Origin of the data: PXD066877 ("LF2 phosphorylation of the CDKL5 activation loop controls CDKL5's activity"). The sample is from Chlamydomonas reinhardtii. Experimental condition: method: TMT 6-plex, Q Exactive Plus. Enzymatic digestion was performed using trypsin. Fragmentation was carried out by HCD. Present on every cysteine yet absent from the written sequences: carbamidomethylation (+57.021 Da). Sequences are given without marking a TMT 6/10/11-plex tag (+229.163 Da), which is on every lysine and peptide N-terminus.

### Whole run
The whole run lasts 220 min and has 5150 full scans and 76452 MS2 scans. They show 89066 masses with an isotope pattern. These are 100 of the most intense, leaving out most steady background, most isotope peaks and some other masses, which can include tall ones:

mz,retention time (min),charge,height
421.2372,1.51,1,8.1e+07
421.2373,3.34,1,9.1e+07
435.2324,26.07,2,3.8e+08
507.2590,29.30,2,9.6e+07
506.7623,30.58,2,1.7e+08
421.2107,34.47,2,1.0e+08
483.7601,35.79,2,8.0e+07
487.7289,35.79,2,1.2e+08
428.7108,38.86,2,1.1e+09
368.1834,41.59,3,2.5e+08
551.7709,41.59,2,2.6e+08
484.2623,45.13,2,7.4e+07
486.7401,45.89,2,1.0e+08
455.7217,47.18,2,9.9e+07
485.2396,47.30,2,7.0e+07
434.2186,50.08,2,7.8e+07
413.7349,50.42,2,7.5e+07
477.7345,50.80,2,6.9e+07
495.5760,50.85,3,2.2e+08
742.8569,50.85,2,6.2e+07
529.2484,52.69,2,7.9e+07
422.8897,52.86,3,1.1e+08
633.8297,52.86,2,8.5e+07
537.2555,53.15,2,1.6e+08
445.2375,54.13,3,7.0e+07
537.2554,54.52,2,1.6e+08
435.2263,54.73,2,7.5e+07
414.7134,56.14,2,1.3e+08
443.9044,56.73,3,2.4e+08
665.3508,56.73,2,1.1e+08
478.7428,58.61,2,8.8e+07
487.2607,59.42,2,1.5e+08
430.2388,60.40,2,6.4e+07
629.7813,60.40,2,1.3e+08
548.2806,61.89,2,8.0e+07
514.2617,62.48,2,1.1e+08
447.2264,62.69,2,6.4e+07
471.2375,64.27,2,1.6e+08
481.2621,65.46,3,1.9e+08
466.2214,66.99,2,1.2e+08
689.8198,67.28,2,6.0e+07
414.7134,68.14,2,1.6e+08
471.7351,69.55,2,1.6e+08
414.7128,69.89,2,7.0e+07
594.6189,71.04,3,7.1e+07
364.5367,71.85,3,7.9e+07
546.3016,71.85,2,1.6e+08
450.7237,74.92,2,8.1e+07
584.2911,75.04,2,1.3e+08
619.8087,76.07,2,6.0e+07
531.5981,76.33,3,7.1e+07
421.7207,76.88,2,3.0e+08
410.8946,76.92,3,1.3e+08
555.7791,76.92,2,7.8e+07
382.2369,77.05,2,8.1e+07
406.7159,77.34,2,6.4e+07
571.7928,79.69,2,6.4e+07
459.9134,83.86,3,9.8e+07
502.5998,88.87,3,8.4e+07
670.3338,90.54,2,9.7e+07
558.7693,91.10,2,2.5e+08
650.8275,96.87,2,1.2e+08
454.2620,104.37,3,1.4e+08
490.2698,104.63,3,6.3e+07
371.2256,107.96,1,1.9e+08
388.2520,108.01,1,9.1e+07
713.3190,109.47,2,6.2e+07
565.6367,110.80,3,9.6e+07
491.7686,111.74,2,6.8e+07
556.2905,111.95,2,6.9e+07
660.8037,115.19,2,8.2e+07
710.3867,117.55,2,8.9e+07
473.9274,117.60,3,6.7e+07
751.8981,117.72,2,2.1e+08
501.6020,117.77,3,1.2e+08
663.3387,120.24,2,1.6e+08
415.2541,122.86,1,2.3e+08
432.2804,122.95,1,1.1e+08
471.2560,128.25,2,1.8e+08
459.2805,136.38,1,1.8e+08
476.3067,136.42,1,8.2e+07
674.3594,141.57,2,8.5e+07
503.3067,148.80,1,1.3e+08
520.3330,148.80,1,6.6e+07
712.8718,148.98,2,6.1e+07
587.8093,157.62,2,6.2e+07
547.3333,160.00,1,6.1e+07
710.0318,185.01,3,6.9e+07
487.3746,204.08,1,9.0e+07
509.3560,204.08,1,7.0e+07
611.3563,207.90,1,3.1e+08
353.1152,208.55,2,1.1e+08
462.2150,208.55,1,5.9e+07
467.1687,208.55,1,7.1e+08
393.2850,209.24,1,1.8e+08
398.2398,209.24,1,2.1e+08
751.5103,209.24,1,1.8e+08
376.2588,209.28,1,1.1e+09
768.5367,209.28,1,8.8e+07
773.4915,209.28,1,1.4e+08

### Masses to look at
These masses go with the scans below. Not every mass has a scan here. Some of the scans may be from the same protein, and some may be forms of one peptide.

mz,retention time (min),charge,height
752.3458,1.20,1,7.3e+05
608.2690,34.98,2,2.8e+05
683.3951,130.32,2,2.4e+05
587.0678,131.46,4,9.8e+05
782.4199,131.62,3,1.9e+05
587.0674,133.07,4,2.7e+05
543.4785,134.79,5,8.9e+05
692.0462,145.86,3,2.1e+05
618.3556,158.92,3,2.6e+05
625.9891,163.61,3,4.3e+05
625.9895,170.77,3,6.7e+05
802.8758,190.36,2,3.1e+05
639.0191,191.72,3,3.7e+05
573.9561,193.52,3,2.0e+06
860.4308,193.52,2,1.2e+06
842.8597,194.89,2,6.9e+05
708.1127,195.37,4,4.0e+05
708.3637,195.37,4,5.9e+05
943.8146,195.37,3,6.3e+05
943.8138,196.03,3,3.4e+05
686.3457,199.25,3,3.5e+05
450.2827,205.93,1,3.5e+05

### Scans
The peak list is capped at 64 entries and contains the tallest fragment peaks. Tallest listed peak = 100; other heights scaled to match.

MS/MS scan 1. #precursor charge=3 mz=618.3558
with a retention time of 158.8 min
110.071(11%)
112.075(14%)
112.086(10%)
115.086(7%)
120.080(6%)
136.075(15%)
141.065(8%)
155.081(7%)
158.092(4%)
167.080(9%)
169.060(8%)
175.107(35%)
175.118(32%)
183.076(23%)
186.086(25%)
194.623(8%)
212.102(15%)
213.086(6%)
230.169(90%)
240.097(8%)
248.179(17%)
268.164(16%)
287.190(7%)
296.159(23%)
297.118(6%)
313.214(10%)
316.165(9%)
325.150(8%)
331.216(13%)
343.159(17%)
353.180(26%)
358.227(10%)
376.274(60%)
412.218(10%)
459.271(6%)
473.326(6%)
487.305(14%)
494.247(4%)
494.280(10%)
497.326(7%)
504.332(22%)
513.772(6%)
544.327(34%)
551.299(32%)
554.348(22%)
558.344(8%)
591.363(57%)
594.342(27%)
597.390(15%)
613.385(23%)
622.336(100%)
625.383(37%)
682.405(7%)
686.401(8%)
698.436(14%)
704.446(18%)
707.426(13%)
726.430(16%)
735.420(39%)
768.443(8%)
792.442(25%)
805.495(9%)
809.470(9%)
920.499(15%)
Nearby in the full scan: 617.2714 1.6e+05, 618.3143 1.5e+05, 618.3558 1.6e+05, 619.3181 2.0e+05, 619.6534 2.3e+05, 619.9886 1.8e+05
Candidate peptides:
  TYGAIGQQTLSQK [99%]
From: Uncharacterized protein (CHLRE_06g261900v5, A8HXB8)
Labelled peaks: 376.274 is y1 +K, 504.332 is y2 +Q, 591.363 is y3 +S, 704.446 is y4 +L, 805.495 is y5 +T, 331.216 is b1 +T, 494.280 is b2 +Y, 551.299 is b3 +G, 622.336 is b4 +A, 735.420 is b5 +I, 792.442 is b6 +G, 920.499 is b7 +Q, 487.305 is y2-NH3, 594.342 is a4, 707.426 is a5, 136.075 is imm(Y), 230.169 is cleaved tag

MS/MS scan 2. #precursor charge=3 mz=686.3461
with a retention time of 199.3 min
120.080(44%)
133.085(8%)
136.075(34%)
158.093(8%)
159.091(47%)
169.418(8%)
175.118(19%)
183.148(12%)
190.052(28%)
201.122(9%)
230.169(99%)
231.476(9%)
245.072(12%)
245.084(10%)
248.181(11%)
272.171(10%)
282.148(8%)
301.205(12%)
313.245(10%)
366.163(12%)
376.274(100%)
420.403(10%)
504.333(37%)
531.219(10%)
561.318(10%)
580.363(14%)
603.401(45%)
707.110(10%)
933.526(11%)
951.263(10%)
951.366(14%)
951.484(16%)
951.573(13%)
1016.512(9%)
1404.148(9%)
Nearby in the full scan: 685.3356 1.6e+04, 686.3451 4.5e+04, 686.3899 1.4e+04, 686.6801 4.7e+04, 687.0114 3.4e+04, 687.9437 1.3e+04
Candidate peptides: unidentified

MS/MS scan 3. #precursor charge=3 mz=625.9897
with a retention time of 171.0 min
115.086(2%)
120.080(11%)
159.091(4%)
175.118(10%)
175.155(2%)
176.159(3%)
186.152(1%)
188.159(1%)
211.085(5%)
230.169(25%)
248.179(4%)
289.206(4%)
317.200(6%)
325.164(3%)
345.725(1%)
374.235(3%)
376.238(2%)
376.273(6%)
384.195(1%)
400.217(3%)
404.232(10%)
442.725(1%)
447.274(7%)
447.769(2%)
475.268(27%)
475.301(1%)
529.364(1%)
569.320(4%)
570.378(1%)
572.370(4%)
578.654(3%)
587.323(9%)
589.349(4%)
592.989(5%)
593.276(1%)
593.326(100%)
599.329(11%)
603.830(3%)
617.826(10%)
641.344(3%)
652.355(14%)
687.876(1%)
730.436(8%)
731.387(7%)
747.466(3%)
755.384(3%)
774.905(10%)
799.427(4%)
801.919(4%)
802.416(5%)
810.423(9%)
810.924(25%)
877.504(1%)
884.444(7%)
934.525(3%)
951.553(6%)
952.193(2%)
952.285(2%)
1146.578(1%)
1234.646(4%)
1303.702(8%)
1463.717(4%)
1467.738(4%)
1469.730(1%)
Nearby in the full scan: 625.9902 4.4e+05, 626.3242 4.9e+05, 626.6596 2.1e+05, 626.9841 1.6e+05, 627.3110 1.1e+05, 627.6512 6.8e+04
Candidate peptides:
  SSAPS[Phospho]WGFGTGKR [99%]
From: Uncharacterized protein (CHLRE_06g261900v5, A8HXB8)
Labelled peaks: 175.118 is y1 +R, 345.725 is y4++ +TGK, 747.466 is y5 +G, 374.235 is y5++, 447.769 is y6++ +F, 951.553 is y7 +G, 569.320 is y8++ +W, 317.200 is b1 +S, 404.232 is b2 +S, 475.268 is b3 +A, 572.370 is y3-NH3, 730.436 is y5-NH3, 877.504 is y6-NH3, 934.525 is y7-NH3, 603.830 is y9-H3PO4++, 1303.702 is y10-H3PO4, 652.355 is y10-H3PO4++, 687.876 is y11-H3PO4++, 731.387 is y12-H3PO4++, 641.344 is b5-H3PO4, 884.444 is b7-H3PO4, 289.206 is a1, 376.238 is a2, 447.274 is a3, 593.326 is p-H3PO4+++, 120.080 is imm(F), 159.091 is imm(W), 230.169 is cleaved tag

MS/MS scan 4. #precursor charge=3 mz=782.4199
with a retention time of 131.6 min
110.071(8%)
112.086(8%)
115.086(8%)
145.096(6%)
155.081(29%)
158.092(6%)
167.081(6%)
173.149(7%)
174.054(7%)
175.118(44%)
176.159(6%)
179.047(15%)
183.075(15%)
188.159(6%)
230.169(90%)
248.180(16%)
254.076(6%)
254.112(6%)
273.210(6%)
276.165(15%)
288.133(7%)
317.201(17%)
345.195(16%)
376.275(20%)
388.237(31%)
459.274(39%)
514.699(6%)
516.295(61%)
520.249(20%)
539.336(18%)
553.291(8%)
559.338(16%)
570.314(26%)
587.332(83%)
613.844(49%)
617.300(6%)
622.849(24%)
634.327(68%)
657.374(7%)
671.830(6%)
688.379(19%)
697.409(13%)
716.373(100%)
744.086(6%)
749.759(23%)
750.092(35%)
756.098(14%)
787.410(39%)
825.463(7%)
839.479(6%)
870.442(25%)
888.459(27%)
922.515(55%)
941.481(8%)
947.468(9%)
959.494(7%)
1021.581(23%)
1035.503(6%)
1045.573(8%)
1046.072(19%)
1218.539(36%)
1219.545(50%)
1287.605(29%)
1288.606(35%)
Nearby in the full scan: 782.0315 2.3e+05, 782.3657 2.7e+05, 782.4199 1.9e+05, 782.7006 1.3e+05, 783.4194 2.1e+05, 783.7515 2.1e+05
Candidate peptides:
  DRS[Phospho]PSKDVPGAGTYK [95%]
From: Uncharacterized protein (CHLRE_06g261900v5, A8HXB8)
Labelled peaks: 376.275 is y1 +K, 539.336 is y2 +Y, 697.409 is y4 +GT, 825.463 is y6 +GA, 922.515 is y7 +P, 1021.581 is y8 +V, 839.479 is y12++, 345.195 is b1 +D, 570.314 is b3-H3PO4, 613.844 is b7-H3PO4++, 317.201 is a1, 749.759 is p-H3PO4+++, 112.086 is imm(R-NH3), 230.169 is cleaved tag, 750.092 is p-H3PO4+++ isotope

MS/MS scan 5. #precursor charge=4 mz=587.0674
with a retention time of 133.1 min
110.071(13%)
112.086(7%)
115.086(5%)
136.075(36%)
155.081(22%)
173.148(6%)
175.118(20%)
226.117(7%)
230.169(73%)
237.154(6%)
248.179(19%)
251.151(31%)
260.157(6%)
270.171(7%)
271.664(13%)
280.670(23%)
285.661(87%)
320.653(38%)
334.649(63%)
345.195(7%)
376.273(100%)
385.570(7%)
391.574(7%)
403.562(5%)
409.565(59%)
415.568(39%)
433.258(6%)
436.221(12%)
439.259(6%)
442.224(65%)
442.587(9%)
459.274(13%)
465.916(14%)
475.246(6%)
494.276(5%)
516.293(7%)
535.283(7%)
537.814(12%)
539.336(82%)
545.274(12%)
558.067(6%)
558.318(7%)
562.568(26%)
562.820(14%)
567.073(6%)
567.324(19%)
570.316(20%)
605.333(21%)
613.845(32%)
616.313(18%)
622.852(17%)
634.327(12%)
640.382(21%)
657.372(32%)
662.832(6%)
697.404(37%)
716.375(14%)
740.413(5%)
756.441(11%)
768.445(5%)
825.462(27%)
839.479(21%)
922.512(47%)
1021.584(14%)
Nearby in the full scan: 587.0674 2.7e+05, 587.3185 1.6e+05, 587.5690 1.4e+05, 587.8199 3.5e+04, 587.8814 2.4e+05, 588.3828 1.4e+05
The same neutral mass as scan 4, in a different charge state. Shared peaks include scan 4's b1, y1, y2, y4, y6, y7, y8 and y12++.
Candidate peptides:
  DRS[Phospho]PSKDVPGAGTYK [99%]
From: Uncharacterized protein (CHLRE_06g261900v5, A8HXB8)
Labelled peaks: 376.273 is y1 +K, 539.336 is y2 +Y, 270.171 is y2++, 640.382 is y3 +T, 697.404 is y4 +G, 768.445 is y5 +A, 825.462 is y6 +G, 922.512 is y7 +P, 1021.584 is y8 +V, 839.479 is y12++, 345.195 is b1 +D, 251.151 is b2++ +R, 334.649 is b3++ +S[Phospho], 662.832 is b7++, 442.224 is b7+++, 475.246 is b8+++ +V, 570.316 is b3-H3PO4, 285.661 is b3-H3PO4++, 613.845 is b7-H3PO4++, 740.413 is b10-H3PO4++, 562.568 is p-H3PO4++++, 155.081 is int. PG, 226.117 is int. PGA, 657.372 is int. PSKD, 756.441 is int. PSKDV, 112.086 is imm(R-NH3), 136.075 is imm(Y), 230.169 is cleaved tag, 562.820 is p-H3PO4++++ isotope

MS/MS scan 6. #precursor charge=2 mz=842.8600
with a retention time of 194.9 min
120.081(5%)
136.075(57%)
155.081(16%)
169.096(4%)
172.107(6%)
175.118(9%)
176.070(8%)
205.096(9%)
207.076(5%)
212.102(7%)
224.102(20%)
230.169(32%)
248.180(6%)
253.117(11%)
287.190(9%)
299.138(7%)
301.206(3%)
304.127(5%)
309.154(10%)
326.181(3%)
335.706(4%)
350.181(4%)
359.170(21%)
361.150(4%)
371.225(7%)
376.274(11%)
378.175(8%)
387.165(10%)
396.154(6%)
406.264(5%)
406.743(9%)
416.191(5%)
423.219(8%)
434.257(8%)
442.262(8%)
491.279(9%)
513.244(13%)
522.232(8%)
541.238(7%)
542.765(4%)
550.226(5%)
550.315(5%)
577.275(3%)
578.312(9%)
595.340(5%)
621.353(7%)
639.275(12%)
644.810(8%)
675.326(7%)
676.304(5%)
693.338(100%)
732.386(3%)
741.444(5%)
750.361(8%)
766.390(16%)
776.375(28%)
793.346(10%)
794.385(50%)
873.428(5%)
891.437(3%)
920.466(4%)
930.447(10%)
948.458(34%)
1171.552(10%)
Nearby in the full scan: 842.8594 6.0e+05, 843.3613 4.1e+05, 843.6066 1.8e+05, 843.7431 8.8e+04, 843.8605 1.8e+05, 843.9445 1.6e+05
Candidate peptides:
  GFGSDTPGPGS[Phospho]YYA [99%]
From: Uncharacterized protein (CHLRE_06g261900v5, A8HXB8)
Labelled peaks: 253.117 is y2 +YA, 287.190 is b1 +G, 434.257 is b2 +F, 491.279 is b3 +G, 578.312 is b4 +S, 693.338 is b5 +D, 794.385 is b6 +T, 891.437 is b7 +P, 948.458 is b8 +G, 639.275 is y6-H3PO4, 793.346 is y8-H3PO4, 675.326 is b5-H2O, 776.375 is b6-H2O, 873.428 is b7-H2O, 930.447 is b8-H2O, 1171.552 is b11-H3PO4, 406.264 is a2, 550.315 is a4, 766.390 is a6, 920.466 is a8, 155.081 is int. PG, 205.096 is int. FG, 212.102 is int. GPG, 309.154 is int. PGPG, 120.081 is imm(F), 136.075 is imm(Y), 230.169 is cleaved tag

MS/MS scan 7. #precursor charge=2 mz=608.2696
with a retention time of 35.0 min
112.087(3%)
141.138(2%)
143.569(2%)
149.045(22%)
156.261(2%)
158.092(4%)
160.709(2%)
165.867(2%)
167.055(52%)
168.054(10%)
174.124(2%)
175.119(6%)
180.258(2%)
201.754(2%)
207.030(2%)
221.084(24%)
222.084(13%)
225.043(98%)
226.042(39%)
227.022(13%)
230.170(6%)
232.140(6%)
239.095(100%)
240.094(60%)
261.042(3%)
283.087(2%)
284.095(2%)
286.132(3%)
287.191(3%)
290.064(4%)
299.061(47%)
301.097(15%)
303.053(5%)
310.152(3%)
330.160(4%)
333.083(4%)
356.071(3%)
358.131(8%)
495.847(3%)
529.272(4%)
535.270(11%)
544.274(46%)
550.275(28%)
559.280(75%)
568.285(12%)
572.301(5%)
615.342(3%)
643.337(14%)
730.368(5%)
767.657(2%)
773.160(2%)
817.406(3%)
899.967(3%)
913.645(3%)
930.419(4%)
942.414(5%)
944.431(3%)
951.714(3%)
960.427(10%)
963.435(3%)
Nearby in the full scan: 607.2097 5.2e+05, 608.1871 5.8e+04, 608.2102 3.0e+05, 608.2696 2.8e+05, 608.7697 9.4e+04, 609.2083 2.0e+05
Candidate peptides:
  GGGGGGASSS[Phospho]GR [75%]
  GGGGGGASS[Phospho]SGR [15%]
From: Uncharacterized protein (CHLRE_12g548900v5, A0A2K3D6B3)
Labelled peaks under the best match: 175.119 is y1 +R, 232.140 is y2 +G, 287.191 is b1 +G, 572.301 is b6, 643.337 is b7 +A, 730.368 is b8 +S, 817.406 is b9 +S, 158.092 is y1-NH3, 615.342 is a7, 559.280 is p-H3PO4++, 112.087 is imm(R-NH3), 230.170 is cleaved tag

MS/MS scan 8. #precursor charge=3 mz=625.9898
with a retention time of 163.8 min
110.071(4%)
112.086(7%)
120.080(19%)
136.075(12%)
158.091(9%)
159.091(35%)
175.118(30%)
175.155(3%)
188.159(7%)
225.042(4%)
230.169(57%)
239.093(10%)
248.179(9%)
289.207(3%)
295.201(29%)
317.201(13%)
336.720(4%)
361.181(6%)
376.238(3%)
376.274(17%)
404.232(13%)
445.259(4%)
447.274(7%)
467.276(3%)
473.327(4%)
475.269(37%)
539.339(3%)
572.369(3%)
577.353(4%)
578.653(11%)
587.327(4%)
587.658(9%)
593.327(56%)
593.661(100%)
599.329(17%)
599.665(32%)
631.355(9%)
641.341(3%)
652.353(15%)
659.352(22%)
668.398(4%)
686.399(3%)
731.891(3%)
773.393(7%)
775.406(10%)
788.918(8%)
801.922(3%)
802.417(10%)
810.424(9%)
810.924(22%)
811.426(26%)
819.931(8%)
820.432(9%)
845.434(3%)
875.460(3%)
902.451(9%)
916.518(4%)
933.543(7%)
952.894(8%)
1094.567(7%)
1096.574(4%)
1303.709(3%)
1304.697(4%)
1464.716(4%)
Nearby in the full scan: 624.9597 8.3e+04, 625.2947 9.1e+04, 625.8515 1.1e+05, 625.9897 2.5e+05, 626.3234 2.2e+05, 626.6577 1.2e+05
Same precursor as scan 3, but 7 min earlier. A modification may sit on another residue here, which would move the fragments between the two sites. Recurring here: scan 3's b1, b2, b3 and y1.
Candidate peptides:
  SSAPSWGFGT[Phospho]GKR [99%]
From: Uncharacterized protein (CHLRE_06g261900v5, A8HXB8)
Labelled peaks: 175.118 is y1 +R, 295.201 is y3++ +GK, 317.201 is b1 +S, 404.232 is b2 +S, 475.269 is b3 +A, 659.352 is b5 +PS, 845.434 is b6 +W, 902.451 is b7 +G, 158.091 is y1-NH3, 572.369 is y3-NH3, 336.720 is y4-H3PO4++, 933.543 is y7-H3PO4, 467.276 is y7-H3PO4++, 1303.709 is y10-H3PO4, 652.353 is y10-H3PO4++, 641.341 is b5-H2O, 289.207 is a1, 376.238 is a2, 447.274 is a3, 631.355 is a5, 593.327 is p-H3PO4+++, 112.086 is imm(R-NH3), 120.080 is imm(F), 159.091 is imm(W), 230.169 is cleaved tag, 593.661 is p-H3PO4+++ isotope

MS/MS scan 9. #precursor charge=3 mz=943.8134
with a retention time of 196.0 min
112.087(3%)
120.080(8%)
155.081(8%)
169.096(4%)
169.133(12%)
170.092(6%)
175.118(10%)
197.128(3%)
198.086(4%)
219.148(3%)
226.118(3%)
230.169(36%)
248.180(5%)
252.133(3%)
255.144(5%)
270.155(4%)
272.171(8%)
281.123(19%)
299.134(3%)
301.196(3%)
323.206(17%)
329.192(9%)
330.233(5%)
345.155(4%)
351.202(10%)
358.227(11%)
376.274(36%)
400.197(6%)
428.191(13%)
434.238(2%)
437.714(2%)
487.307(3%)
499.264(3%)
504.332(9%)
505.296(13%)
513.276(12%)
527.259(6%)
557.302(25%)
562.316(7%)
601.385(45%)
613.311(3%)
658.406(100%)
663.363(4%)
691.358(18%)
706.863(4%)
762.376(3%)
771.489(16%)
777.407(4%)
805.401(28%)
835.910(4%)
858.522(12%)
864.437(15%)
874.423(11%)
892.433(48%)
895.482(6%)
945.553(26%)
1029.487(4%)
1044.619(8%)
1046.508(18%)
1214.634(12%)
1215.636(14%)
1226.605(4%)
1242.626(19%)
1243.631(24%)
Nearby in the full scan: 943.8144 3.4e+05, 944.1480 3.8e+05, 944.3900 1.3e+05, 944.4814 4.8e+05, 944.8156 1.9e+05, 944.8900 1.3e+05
Candidate peptides:
  GAFGENSPGPVTS[Phospho]QFVSSIGPQK [75%]
  GAFGENSPGPVT[Phospho]SQFVSSIGPQK [25%]
From: Uncharacterized protein (CHLRE_06g261900v5, A8HXB8)
Labelled peaks under the best match: 376.274 is y1 +K, 504.332 is y2 +Q, 601.385 is y3 +P, 301.196 is y3++, 658.406 is y4 +G, 771.489 is y5 +I, 858.522 is y6 +S, 945.553 is y7 +S, 1044.619 is y8 +V, 358.227 is b2 +GA, 505.296 is b3 +F, 562.316 is b4 +G, 691.358 is b5 +E, 805.401 is b6 +N, 892.433 is b7 +S, 1046.508 is b9 +PG, 1242.626 is b11 +PV, 487.307 is y2-NH3, 874.423 is b7-H2O, 1029.487 is b9-NH3, 330.233 is a2, 663.363 is a5, 777.407 is a6, 864.437 is a7, 1214.634 is a11, 155.081 is int. PG, 169.133 is int. PV-CO, 197.128 is int. PV, 226.118 is int. PQ, 252.133 is int. PGP, 281.123 is int. NSP-H2O, 299.134 is int. NSP, 351.202 is int. PGPV, 120.080 is imm(F), 230.169 is cleaved tag, 1215.636 is a11 isotope, 1243.631 is b11 isotope

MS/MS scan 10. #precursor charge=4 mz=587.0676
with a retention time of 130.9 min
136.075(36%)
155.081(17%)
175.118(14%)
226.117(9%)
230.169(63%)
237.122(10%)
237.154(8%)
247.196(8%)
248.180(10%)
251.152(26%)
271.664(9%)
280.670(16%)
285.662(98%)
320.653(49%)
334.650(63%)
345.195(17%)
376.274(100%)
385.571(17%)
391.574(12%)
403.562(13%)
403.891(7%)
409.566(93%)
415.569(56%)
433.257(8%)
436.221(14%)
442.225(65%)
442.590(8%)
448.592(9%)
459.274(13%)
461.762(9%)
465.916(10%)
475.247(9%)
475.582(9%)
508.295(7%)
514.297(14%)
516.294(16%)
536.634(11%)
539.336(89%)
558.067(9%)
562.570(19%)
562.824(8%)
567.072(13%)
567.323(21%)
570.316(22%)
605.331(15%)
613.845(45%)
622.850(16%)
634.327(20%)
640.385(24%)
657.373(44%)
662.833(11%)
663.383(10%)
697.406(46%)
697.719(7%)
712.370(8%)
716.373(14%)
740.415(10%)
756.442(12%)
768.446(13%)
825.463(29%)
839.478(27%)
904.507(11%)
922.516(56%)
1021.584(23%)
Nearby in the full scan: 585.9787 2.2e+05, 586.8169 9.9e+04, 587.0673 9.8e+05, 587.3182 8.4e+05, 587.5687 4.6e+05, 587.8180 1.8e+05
Same precursor as scan 5, but 2 min earlier. The peaks in common include scan 5's y2, y3, y4, y5, y6, y7, y8 and y12++.
Candidate peptides:
  DRS[Phospho]PSKDVPGAGTYK [99%]
From: Uncharacterized protein (CHLRE_06g261900v5, A8HXB8)
Labelled peaks: 376.274 is y1 +K, 539.336 is y2 +Y, 640.385 is y3 +T, 697.406 is y4 +G, 768.446 is y5 +A, 825.463 is y6 +G, 922.516 is y7 +P, 461.762 is y7++, 1021.584 is y8 +V, 839.478 is y12++, 345.195 is b1 +D, 251.152 is b2++ +R, 334.650 is b3++ +S[Phospho], 662.833 is b7++, 442.225 is b7+++, 712.370 is b8++ +V, 475.247 is b8+++, 904.507 is y7-H2O, 570.316 is b3-H3PO4, 285.662 is b3-H3PO4++, 613.845 is b7-H3PO4++, 663.383 is b8-H3PO4++, 740.415 is b10-H3PO4++, 562.570 is p-H3PO4++++, 155.081 is int. PG, 226.117 is int. PGA, 657.373 is int. PSKD, 756.442 is int. PSKDV, 136.075 is imm(Y), 230.169 is cleaved tag, 475.582 is b8+++ isotope, 562.824 is p-H3PO4++++ isotope

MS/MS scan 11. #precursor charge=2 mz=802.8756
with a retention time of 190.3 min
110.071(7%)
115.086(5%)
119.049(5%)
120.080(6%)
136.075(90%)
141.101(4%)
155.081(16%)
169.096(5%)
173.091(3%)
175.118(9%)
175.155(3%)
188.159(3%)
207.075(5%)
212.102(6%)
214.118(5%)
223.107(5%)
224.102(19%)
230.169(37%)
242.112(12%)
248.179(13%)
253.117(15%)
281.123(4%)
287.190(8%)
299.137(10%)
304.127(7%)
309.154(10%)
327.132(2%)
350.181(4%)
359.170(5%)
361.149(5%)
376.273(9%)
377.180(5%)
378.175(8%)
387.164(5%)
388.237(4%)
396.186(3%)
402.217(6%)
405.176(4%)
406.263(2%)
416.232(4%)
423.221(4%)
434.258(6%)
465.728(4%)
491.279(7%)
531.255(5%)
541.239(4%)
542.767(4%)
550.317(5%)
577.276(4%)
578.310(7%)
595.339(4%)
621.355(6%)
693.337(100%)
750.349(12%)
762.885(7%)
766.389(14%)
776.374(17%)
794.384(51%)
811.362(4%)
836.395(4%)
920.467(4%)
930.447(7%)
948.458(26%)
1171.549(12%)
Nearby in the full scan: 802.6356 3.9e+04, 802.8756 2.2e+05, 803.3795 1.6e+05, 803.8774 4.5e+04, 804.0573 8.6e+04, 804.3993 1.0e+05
Compared with scan 6, the neutral mass is about 79.97 Da lighter. Recurring here: that scan's b1, b2, b3, b4, b5, b6, b8 and y2.
Candidate peptides:
  GFGSDTPGPGSYYA [99%]
From: Uncharacterized protein (CHLRE_06g261900v5, A8HXB8)
Labelled peaks: 253.117 is y2 +YA, 811.362 is y8, 287.190 is b1 +G, 434.258 is b2 +F, 491.279 is b3 +G, 578.310 is b4 +S, 693.337 is b5 +D, 794.384 is b6 +T, 948.458 is b8 +PG, 776.374 is b6-H2O, 930.447 is b8-H2O, 1171.549 is b11-H2O, 406.263 is a2, 550.317 is a4, 766.389 is a6, 920.467 is a8, 155.081 is int. PG, 212.102 is int. GPG, 224.102 is int. PGS-H2O, 242.112 is int. PGS, 299.137 is int. YY-CO, 309.154 is int. PGPG, 327.132 is int. YY, 396.186 is int. PGPGS, 405.176 is int. PGSY, 120.080 is imm(F), 136.075 is imm(Y), 230.169 is cleaved tag

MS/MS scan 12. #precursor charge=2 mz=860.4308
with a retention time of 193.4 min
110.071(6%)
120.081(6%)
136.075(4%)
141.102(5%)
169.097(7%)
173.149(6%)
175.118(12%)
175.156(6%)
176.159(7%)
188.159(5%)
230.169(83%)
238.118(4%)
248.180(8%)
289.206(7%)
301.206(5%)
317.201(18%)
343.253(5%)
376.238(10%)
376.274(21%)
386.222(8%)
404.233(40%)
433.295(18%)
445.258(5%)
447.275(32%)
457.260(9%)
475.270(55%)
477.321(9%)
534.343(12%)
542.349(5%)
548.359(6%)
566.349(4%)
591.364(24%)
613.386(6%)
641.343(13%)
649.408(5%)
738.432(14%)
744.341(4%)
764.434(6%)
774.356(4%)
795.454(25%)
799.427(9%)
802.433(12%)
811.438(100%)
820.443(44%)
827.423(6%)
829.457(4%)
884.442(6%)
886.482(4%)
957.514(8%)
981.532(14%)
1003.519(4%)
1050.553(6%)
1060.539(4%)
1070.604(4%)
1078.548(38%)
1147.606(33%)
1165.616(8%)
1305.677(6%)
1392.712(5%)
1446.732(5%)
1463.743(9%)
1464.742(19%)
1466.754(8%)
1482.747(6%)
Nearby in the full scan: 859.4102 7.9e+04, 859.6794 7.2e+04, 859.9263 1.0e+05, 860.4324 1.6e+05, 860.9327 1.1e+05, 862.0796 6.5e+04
Compared with scan 3, the neutral mass is about 156.10 Da lighter. Recurring here: scan 3's b1, b2 and b3. Shifted by that mass: scan 3's y5 to 591.364 (y4 here), y7 to 795.454 (y6 here).
Candidate peptides:
  SSAPS[Phospho]WGFGTGK [99%]
From: Uncharacterized protein (CHLRE_06g261900v5, A8HXB8)
Labelled peaks: 376.274 is y1 +K, 433.295 is y2 +G, 534.343 is y3 +T, 591.364 is y4 +G, 738.432 is y5 +F, 795.454 is y6 +G, 981.532 is y7 +W, 317.201 is b1 +S, 404.233 is b2 +S, 475.270 is b3 +A, 1050.553 is y8-H3PO4, 1147.606 is y9-H3PO4, 1305.677 is y11-H3PO4, 386.222 is b2-H2O, 457.260 is b3-H2O, 641.343 is b5-H3PO4, 827.423 is b6-H3PO4, 884.442 is b7-H3PO4, 289.206 is a1, 376.238 is a2, 447.275 is a3, 811.438 is p-H3PO4++, 141.102 is int. AP-CO, 169.097 is int. AP, 120.081 is imm(F), 230.169 is cleaved tag

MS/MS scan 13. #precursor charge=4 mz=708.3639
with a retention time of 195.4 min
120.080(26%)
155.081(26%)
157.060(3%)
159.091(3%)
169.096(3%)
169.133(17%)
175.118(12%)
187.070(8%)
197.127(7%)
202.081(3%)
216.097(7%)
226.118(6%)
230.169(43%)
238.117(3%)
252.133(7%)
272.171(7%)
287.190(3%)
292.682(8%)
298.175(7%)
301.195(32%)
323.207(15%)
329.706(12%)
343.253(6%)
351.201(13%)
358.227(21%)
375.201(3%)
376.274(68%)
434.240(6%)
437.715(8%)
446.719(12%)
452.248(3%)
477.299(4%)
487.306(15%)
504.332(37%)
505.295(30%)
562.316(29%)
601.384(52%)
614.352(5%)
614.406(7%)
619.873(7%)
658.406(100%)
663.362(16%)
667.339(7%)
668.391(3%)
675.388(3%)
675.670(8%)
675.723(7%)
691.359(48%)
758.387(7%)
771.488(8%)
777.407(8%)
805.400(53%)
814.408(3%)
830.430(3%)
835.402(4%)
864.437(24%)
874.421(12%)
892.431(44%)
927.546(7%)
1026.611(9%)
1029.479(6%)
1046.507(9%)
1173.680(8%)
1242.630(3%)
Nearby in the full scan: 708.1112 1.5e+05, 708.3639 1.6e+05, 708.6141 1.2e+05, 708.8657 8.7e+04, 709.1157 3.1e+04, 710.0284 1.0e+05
Candidate peptides:
  GAFGENSPGPVTSQFVS[Phospho]SIGPQK via the M+1 peak [65%]
  GAFGENSPGPVTSQFVSS[Phospho]IGPQK via the M+1 peak [30%]
From: Uncharacterized protein (CHLRE_06g261900v5, A8HXB8)
Labelled peaks under the best match: 376.274 is y1 +K, 504.332 is y2 +Q, 601.384 is y3 +P, 301.195 is y3++, 658.406 is y4 +G, 329.706 is y4++, 771.488 is y5 +I, 287.190 is b1 +G, 358.227 is b2 +A, 505.295 is b3 +F, 562.316 is b4 +G, 691.359 is b5 +E, 805.400 is b6 +N, 892.431 is b7 +S, 1046.507 is b9 +PG, 1242.630 is b11 +PV, 487.306 is y2-NH3, 292.682 is y3-NH3++, 927.546 is y7-H3PO4, 1026.611 is y8-H3PO4, 1173.680 is y9-H3PO4, 874.421 is b7-H2O, 1029.479 is b9-NH3, 477.299 is a3, 663.362 is a5, 777.407 is a6, 864.437 is a7, 155.081 is int. PG, 169.133 is int. PV-CO, 187.070 is int. GE, 197.127 is int. PV, 202.081 is int. NS, 216.097 is int. SQ, 226.118 is int. PQ, 252.133 is int. PGP, 298.175 is int. PVT, 351.201 is int. PGPV, 375.201 is int. QFV, 452.248 is int. PGPVT, 120.080 is imm(F), 230.169 is cleaved tag

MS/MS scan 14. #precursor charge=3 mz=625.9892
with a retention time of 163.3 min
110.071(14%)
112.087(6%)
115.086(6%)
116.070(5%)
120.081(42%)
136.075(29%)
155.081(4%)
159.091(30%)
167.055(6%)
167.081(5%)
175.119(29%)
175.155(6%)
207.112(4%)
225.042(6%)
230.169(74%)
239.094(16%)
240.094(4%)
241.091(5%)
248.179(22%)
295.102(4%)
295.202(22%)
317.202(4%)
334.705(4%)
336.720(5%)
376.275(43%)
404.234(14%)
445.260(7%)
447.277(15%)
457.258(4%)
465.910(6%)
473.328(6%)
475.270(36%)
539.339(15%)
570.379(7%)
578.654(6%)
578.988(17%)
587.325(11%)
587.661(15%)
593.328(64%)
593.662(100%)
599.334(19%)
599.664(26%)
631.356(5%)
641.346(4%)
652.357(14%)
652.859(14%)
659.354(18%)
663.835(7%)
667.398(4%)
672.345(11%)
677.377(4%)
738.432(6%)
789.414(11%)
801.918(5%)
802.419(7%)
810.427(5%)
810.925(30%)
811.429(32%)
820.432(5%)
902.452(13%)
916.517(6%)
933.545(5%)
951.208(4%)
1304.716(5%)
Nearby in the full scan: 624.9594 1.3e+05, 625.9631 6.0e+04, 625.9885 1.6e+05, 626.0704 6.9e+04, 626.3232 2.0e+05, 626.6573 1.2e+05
The same precursor as scan 3, but 8 min earlier. A modification may sit on another residue here, which would move the fragments between the two sites. Recurring here: scan 3's b1, b2, b3 and y1.
Candidate peptides:
  SSAPSWGFGT[Phospho]GKR [99%]
From: Uncharacterized protein (CHLRE_06g261900v5, A8HXB8)
Labelled peaks: 175.119 is y1 +R, 295.202 is y3++ +GK, 317.202 is b1 +S, 404.234 is b2 +S, 475.270 is b3 +A, 659.354 is b5 +PS, 902.452 is b7 +WG, 336.720 is y4-H3PO4++, 933.545 is y7-H3PO4, 652.357 is y10-H3PO4++, 457.258 is b3-H2O, 641.346 is b5-H2O, 447.277 is a3, 631.356 is a5, 593.328 is p-H3PO4+++, 112.087 is imm(R-NH3), 120.081 is imm(F), 159.091 is imm(W), 230.169 is cleaved tag, 593.662 is p-H3PO4+++ isotope, 652.859 is y10-H3PO4++ isotope

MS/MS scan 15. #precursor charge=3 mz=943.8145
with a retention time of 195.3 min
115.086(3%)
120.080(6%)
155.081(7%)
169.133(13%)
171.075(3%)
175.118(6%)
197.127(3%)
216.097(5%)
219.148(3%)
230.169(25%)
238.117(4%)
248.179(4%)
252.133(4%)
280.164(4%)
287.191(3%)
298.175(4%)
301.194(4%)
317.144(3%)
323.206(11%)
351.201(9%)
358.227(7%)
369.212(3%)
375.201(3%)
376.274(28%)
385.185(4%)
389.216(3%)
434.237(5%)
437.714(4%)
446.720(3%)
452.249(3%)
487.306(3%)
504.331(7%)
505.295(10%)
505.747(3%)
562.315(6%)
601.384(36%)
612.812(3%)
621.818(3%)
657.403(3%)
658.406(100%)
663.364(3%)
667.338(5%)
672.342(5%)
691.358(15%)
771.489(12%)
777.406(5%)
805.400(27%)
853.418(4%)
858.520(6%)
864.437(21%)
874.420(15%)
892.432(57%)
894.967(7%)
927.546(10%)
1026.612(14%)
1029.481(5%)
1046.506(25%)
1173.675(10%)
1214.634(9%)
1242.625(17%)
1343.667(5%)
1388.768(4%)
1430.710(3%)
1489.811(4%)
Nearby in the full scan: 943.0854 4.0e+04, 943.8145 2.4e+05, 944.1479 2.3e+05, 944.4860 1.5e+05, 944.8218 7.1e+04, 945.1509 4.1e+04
Candidate peptides:
  GAFGENSPGPVTSQFVS[Phospho]SIGPQK [98%]
From: Uncharacterized protein (CHLRE_06g261900v5, A8HXB8)
Labelled peaks: 376.274 is y1 +K, 504.331 is y2 +Q, 601.384 is y3 +P, 301.194 is y3++, 658.406 is y4 +G, 771.489 is y5 +I, 858.520 is y6 +S, 287.191 is b1 +G, 358.227 is b2 +A, 505.295 is b3 +F, 562.315 is b4 +G, 691.358 is b5 +E, 805.400 is b6 +N, 892.432 is b7 +S, 1046.506 is b9 +PG, 1242.625 is b11 +PV, 1343.667 is b12 +T, 1430.710 is b13 +S, 487.306 is y2-NH3, 927.546 is y7-H3PO4, 1026.612 is y8-H3PO4, 1173.675 is y9-H3PO4, 1388.768 is y11-H3PO4, 1489.811 is y12-H3PO4, 874.420 is b7-H2O, 1029.481 is b9-NH3, 663.364 is a5, 777.406 is a6, 864.437 is a7, 1214.634 is a11, 155.081 is int. PG, 169.133 is int. PV-CO, 197.127 is int. PV, 216.097 is int. SQ, 252.133 is int. PGP, 280.164 is int. PVT-H2O, 298.175 is int. PVT, 317.144 is int. TSQ, 351.201 is int. PGPV, 375.201 is int. QFV, 452.249 is int. PGPVT, 120.080 is imm(F), 230.169 is cleaved tag

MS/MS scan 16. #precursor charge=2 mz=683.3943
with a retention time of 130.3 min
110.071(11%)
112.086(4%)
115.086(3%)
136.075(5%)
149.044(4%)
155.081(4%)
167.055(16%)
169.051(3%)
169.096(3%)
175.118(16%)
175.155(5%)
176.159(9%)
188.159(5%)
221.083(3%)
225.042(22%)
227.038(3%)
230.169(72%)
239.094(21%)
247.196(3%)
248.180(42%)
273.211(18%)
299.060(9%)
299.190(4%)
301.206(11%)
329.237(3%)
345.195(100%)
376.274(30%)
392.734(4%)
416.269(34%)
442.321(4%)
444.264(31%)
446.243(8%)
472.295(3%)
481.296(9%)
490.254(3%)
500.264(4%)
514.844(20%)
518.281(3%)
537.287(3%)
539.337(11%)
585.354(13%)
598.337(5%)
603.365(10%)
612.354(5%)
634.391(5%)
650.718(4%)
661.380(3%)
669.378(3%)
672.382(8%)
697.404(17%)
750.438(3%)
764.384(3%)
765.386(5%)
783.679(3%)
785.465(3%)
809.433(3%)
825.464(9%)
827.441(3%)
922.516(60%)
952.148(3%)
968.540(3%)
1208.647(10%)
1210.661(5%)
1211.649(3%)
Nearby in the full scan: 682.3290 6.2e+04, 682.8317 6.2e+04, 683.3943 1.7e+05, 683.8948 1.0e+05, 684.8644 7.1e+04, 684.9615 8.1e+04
Against scan 4, this peptide measures about 979.46 Da lighter. Recurring here: that scan's b1, y1, y2, y4, y6 and y7.
Candidate peptides:
  DVPGAGTYK [99%]
From: Uncharacterized protein (CHLRE_06g261900v5, A8HXB8)
Labelled peaks: 376.274 is y1 +K, 539.337 is y2 +Y, 697.404 is y4 +GT, 825.464 is y6 +GA, 922.516 is y7 +P, 345.195 is b1 +D, 444.264 is b2 +V, 598.337 is b4 +PG, 669.378 is b5 +A, 827.441 is b7 +GT, 750.438 is y5-H2O, 809.433 is b7-H2O, 416.269 is a2, 155.081 is int. PG, 136.075 is imm(Y), 230.169 is cleaved tag

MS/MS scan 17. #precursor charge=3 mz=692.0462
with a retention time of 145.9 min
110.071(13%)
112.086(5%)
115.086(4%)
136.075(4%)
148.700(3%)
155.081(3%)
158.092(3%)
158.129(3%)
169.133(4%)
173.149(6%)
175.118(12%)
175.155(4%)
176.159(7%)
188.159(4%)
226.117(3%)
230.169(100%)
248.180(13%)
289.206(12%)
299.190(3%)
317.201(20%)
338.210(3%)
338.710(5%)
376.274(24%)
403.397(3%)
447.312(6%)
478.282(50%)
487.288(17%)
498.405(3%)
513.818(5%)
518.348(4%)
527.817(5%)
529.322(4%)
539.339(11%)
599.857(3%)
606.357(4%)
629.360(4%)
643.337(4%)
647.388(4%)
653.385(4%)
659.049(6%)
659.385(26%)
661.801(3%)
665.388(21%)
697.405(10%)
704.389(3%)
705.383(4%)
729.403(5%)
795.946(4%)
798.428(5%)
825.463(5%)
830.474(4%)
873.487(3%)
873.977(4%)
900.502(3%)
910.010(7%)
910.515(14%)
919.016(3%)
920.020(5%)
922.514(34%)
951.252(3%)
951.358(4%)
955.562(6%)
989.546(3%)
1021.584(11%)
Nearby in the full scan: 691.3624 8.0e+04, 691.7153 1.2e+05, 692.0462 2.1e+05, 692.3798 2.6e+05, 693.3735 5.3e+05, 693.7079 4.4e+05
Compared with scan 4, this peptide measures about 271.12 Da lighter. Shared peaks include scan 4's y1, y2, y4, y6, y7 and y8.
Candidate peptides:
  SPS[Phospho]KDVPGAGTYK [98%]
From: Uncharacterized protein (CHLRE_06g261900v5, A8HXB8)
Labelled peaks: 376.274 is y1 +K, 539.339 is y2 +Y, 697.405 is y4 +GT, 825.463 is y6 +GA, 922.514 is y7 +P, 1021.584 is y8 +V, 317.201 is b1 +S, 830.474 is y12-H3PO4++, 955.562 is b5-H3PO4, 478.282 is b5-H3PO4++, 527.817 is b6-H3PO4++, 289.206 is a1, 659.385 is p-H3PO4+++, 226.117 is int. PGA, 136.075 is imm(Y), 230.169 is cleaved tag

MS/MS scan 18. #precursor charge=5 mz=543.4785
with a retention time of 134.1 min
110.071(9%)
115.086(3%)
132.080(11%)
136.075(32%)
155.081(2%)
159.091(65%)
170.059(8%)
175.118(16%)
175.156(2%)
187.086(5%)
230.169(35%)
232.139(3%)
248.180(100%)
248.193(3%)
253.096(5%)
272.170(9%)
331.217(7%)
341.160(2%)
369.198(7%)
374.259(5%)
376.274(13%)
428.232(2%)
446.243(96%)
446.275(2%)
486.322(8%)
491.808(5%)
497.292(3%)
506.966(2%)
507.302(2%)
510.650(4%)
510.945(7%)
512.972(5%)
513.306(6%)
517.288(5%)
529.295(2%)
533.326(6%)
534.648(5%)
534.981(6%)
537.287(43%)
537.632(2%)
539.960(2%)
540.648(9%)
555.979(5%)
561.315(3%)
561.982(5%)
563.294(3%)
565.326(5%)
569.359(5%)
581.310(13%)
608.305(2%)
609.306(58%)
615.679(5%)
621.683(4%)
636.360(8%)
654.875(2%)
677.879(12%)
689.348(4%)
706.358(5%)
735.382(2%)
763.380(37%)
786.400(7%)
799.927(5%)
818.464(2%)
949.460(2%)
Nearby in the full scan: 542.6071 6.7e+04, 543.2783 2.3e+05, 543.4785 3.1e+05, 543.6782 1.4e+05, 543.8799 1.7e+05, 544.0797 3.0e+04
Candidate peptides: unknown

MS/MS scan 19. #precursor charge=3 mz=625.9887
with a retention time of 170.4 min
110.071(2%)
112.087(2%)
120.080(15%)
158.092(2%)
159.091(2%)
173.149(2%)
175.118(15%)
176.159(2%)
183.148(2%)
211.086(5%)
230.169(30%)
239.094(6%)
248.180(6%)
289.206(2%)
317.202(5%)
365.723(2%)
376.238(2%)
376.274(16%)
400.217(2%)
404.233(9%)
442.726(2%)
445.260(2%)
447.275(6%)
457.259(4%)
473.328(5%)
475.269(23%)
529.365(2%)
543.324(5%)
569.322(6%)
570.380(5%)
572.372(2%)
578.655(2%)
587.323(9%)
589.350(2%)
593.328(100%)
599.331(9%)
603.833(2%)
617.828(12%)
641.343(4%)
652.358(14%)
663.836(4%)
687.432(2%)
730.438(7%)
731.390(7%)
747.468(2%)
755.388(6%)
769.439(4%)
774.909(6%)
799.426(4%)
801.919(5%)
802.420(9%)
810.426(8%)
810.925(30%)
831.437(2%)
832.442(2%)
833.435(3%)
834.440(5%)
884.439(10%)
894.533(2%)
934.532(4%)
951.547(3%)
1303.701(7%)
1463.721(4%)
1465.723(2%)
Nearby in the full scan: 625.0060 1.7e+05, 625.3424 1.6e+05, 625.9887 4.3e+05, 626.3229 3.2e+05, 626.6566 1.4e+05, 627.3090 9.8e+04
Same precursor as scan 14, but 7 min later. A modification may sit on another residue here, which would move the fragments between the two sites. Recurring here: that scan's b1, b2, b3 and y1.
Candidate peptides:
  SSAPS[Phospho]WGFGTGKR [99%]
From: Uncharacterized protein (CHLRE_06g261900v5, A8HXB8)
Labelled peaks: 175.118 is y1 +R, 747.468 is y5, 894.533 is y6 +F, 951.547 is y7 +G, 569.322 is y8++ +W, 317.202 is b1 +S, 404.233 is b2 +S, 475.269 is b3 +A, 158.092 is y1-NH3, 572.372 is y3-NH3, 730.438 is y5-NH3, 365.723 is y5-NH3++, 934.532 is y7-NH3, 603.833 is y9-H3PO4++, 1303.701 is y10-H3PO4, 652.358 is y10-H3PO4++, 731.390 is y12-H3PO4++, 457.259 is b3-H2O, 641.343 is b5-H3PO4, 884.439 is b7-H3PO4, 289.206 is a1, 376.238 is a2, 447.275 is a3, 593.328 is p-H3PO4+++, 112.087 is imm(R-NH3), 120.080 is imm(F), 159.091 is imm(W), 230.169 is cleaved tag

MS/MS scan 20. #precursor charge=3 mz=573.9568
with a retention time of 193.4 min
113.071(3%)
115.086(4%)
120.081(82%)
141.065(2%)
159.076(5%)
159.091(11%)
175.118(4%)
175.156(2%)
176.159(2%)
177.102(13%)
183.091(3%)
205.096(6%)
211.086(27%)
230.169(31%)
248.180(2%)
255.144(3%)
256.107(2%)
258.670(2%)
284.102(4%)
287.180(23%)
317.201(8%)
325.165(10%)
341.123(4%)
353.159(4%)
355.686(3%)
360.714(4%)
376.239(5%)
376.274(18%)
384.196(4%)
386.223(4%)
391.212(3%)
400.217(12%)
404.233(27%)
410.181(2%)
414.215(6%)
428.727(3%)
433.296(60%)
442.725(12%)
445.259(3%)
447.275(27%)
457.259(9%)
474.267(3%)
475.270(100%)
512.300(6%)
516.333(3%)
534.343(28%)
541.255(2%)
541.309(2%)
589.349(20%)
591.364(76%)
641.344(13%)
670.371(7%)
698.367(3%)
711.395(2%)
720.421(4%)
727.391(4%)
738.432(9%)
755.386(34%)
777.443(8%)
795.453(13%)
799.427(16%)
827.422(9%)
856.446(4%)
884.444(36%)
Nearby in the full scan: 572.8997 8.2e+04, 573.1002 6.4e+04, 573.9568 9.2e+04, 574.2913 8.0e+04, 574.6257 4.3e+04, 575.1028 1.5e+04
Same neutral mass as scan 12, at another charge and at about the same time. Recurring here: scan 12's b2, b3, y1, y2, y3, y4, y5 and y6.
Candidate peptides:
  SSAPS[Phospho]WGFGTGK [99%]
From: Uncharacterized protein (CHLRE_06g261900v5, A8HXB8)
Labelled peaks: 376.274 is y1 +K, 433.296 is y2 +G, 534.343 is y3 +T, 591.364 is y4 +G, 738.432 is y5 +F, 795.453 is y6 +G, 317.201 is b1 +S, 404.233 is b2 +S, 475.270 is b3 +A, 516.333 is y3-H2O, 258.670 is y3-H2O++, 287.180 is y4-H2O++, 720.421 is y5-H2O, 360.714 is y5-H2O++, 777.443 is y6-H2O, 386.223 is b2-H2O, 457.259 is b3-H2O, 641.344 is b5-H3PO4, 827.422 is b6-H3PO4, 884.444 is b7-H3PO4, 376.239 is a2, 447.275 is a3, 141.065 is int. SA-H2O, 159.076 is int. SA, 177.102 is int. GF-CO, 205.096 is int. GF, 120.081 is imm(F), 159.091 is imm(W), 230.169 is cleaved tag

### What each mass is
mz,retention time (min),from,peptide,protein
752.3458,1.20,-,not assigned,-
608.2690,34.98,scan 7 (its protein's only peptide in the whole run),GGGGGGASSS[Phospho]GR (site uncertain),Uncharacterized protein (A0A2K3D6B3) (rests on one peptide)
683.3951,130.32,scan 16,DVPGAGTYK,Uncharacterized protein (A8HXB8)
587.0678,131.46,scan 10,DRS[Phospho]PSKDVPGAGTYK,Uncharacterized protein (A8HXB8)
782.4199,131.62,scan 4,DRS[Phospho]PSKDVPGAGTYK,Uncharacterized protein (A8HXB8)
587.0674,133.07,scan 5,DRS[Phospho]PSKDVPGAGTYK,Uncharacterized protein (A8HXB8)
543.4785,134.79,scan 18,not assigned,-
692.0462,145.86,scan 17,SPS[Phospho]KDVPGAGTYK,Uncharacterized protein (A8HXB8)
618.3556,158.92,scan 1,TYGAIGQQTLSQK,Uncharacterized protein (A8HXB8)
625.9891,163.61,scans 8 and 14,SSAPSWGFGT[Phospho]GKR,Uncharacterized protein (A8HXB8)
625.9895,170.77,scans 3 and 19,SSAPS[Phospho]WGFGTGKR,Uncharacterized protein (A8HXB8)
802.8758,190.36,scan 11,GFGSDTPGPGSYYA,Uncharacterized protein (A8HXB8)
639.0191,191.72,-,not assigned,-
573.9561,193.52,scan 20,SSAPS[Phospho]WGFGTGK,Uncharacterized protein (A8HXB8)
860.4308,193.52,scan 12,SSAPS[Phospho]WGFGTGK,Uncharacterized protein (A8HXB8)
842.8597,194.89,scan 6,GFGSDTPGPGS[Phospho]YYA,Uncharacterized protein (A8HXB8)
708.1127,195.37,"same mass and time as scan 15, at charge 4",GAFGENSPGPVTSQFVS[Phospho]SIGPQK,Uncharacterized protein (A8HXB8)
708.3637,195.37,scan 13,GAFGENSPGPVTSQFVS[Phospho]SIGPQK via the M+1 peak (site uncertain),Uncharacterized protein (A8HXB8)
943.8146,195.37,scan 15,GAFGENSPGPVTSQFVS[Phospho]SIGPQK,Uncharacterized protein (A8HXB8)
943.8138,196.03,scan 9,GAFGENSPGPVTS[Phospho]QFVSSIGPQK (site uncertain),Uncharacterized protein (A8HXB8)
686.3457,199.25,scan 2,not assigned,-
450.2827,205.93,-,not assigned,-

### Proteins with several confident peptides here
- Scans 1, 3, 4, 5, 6, 8, 9, 10, 11, 12, 13, 14, 15, 16, 17, 19 and 20: 8 peptides of Uncharacterized protein (CHLRE_06g261900v5, A8HXB8). These scans cover residues 187-214, 242-264, 269-281 and 284-297 of its 297 residues.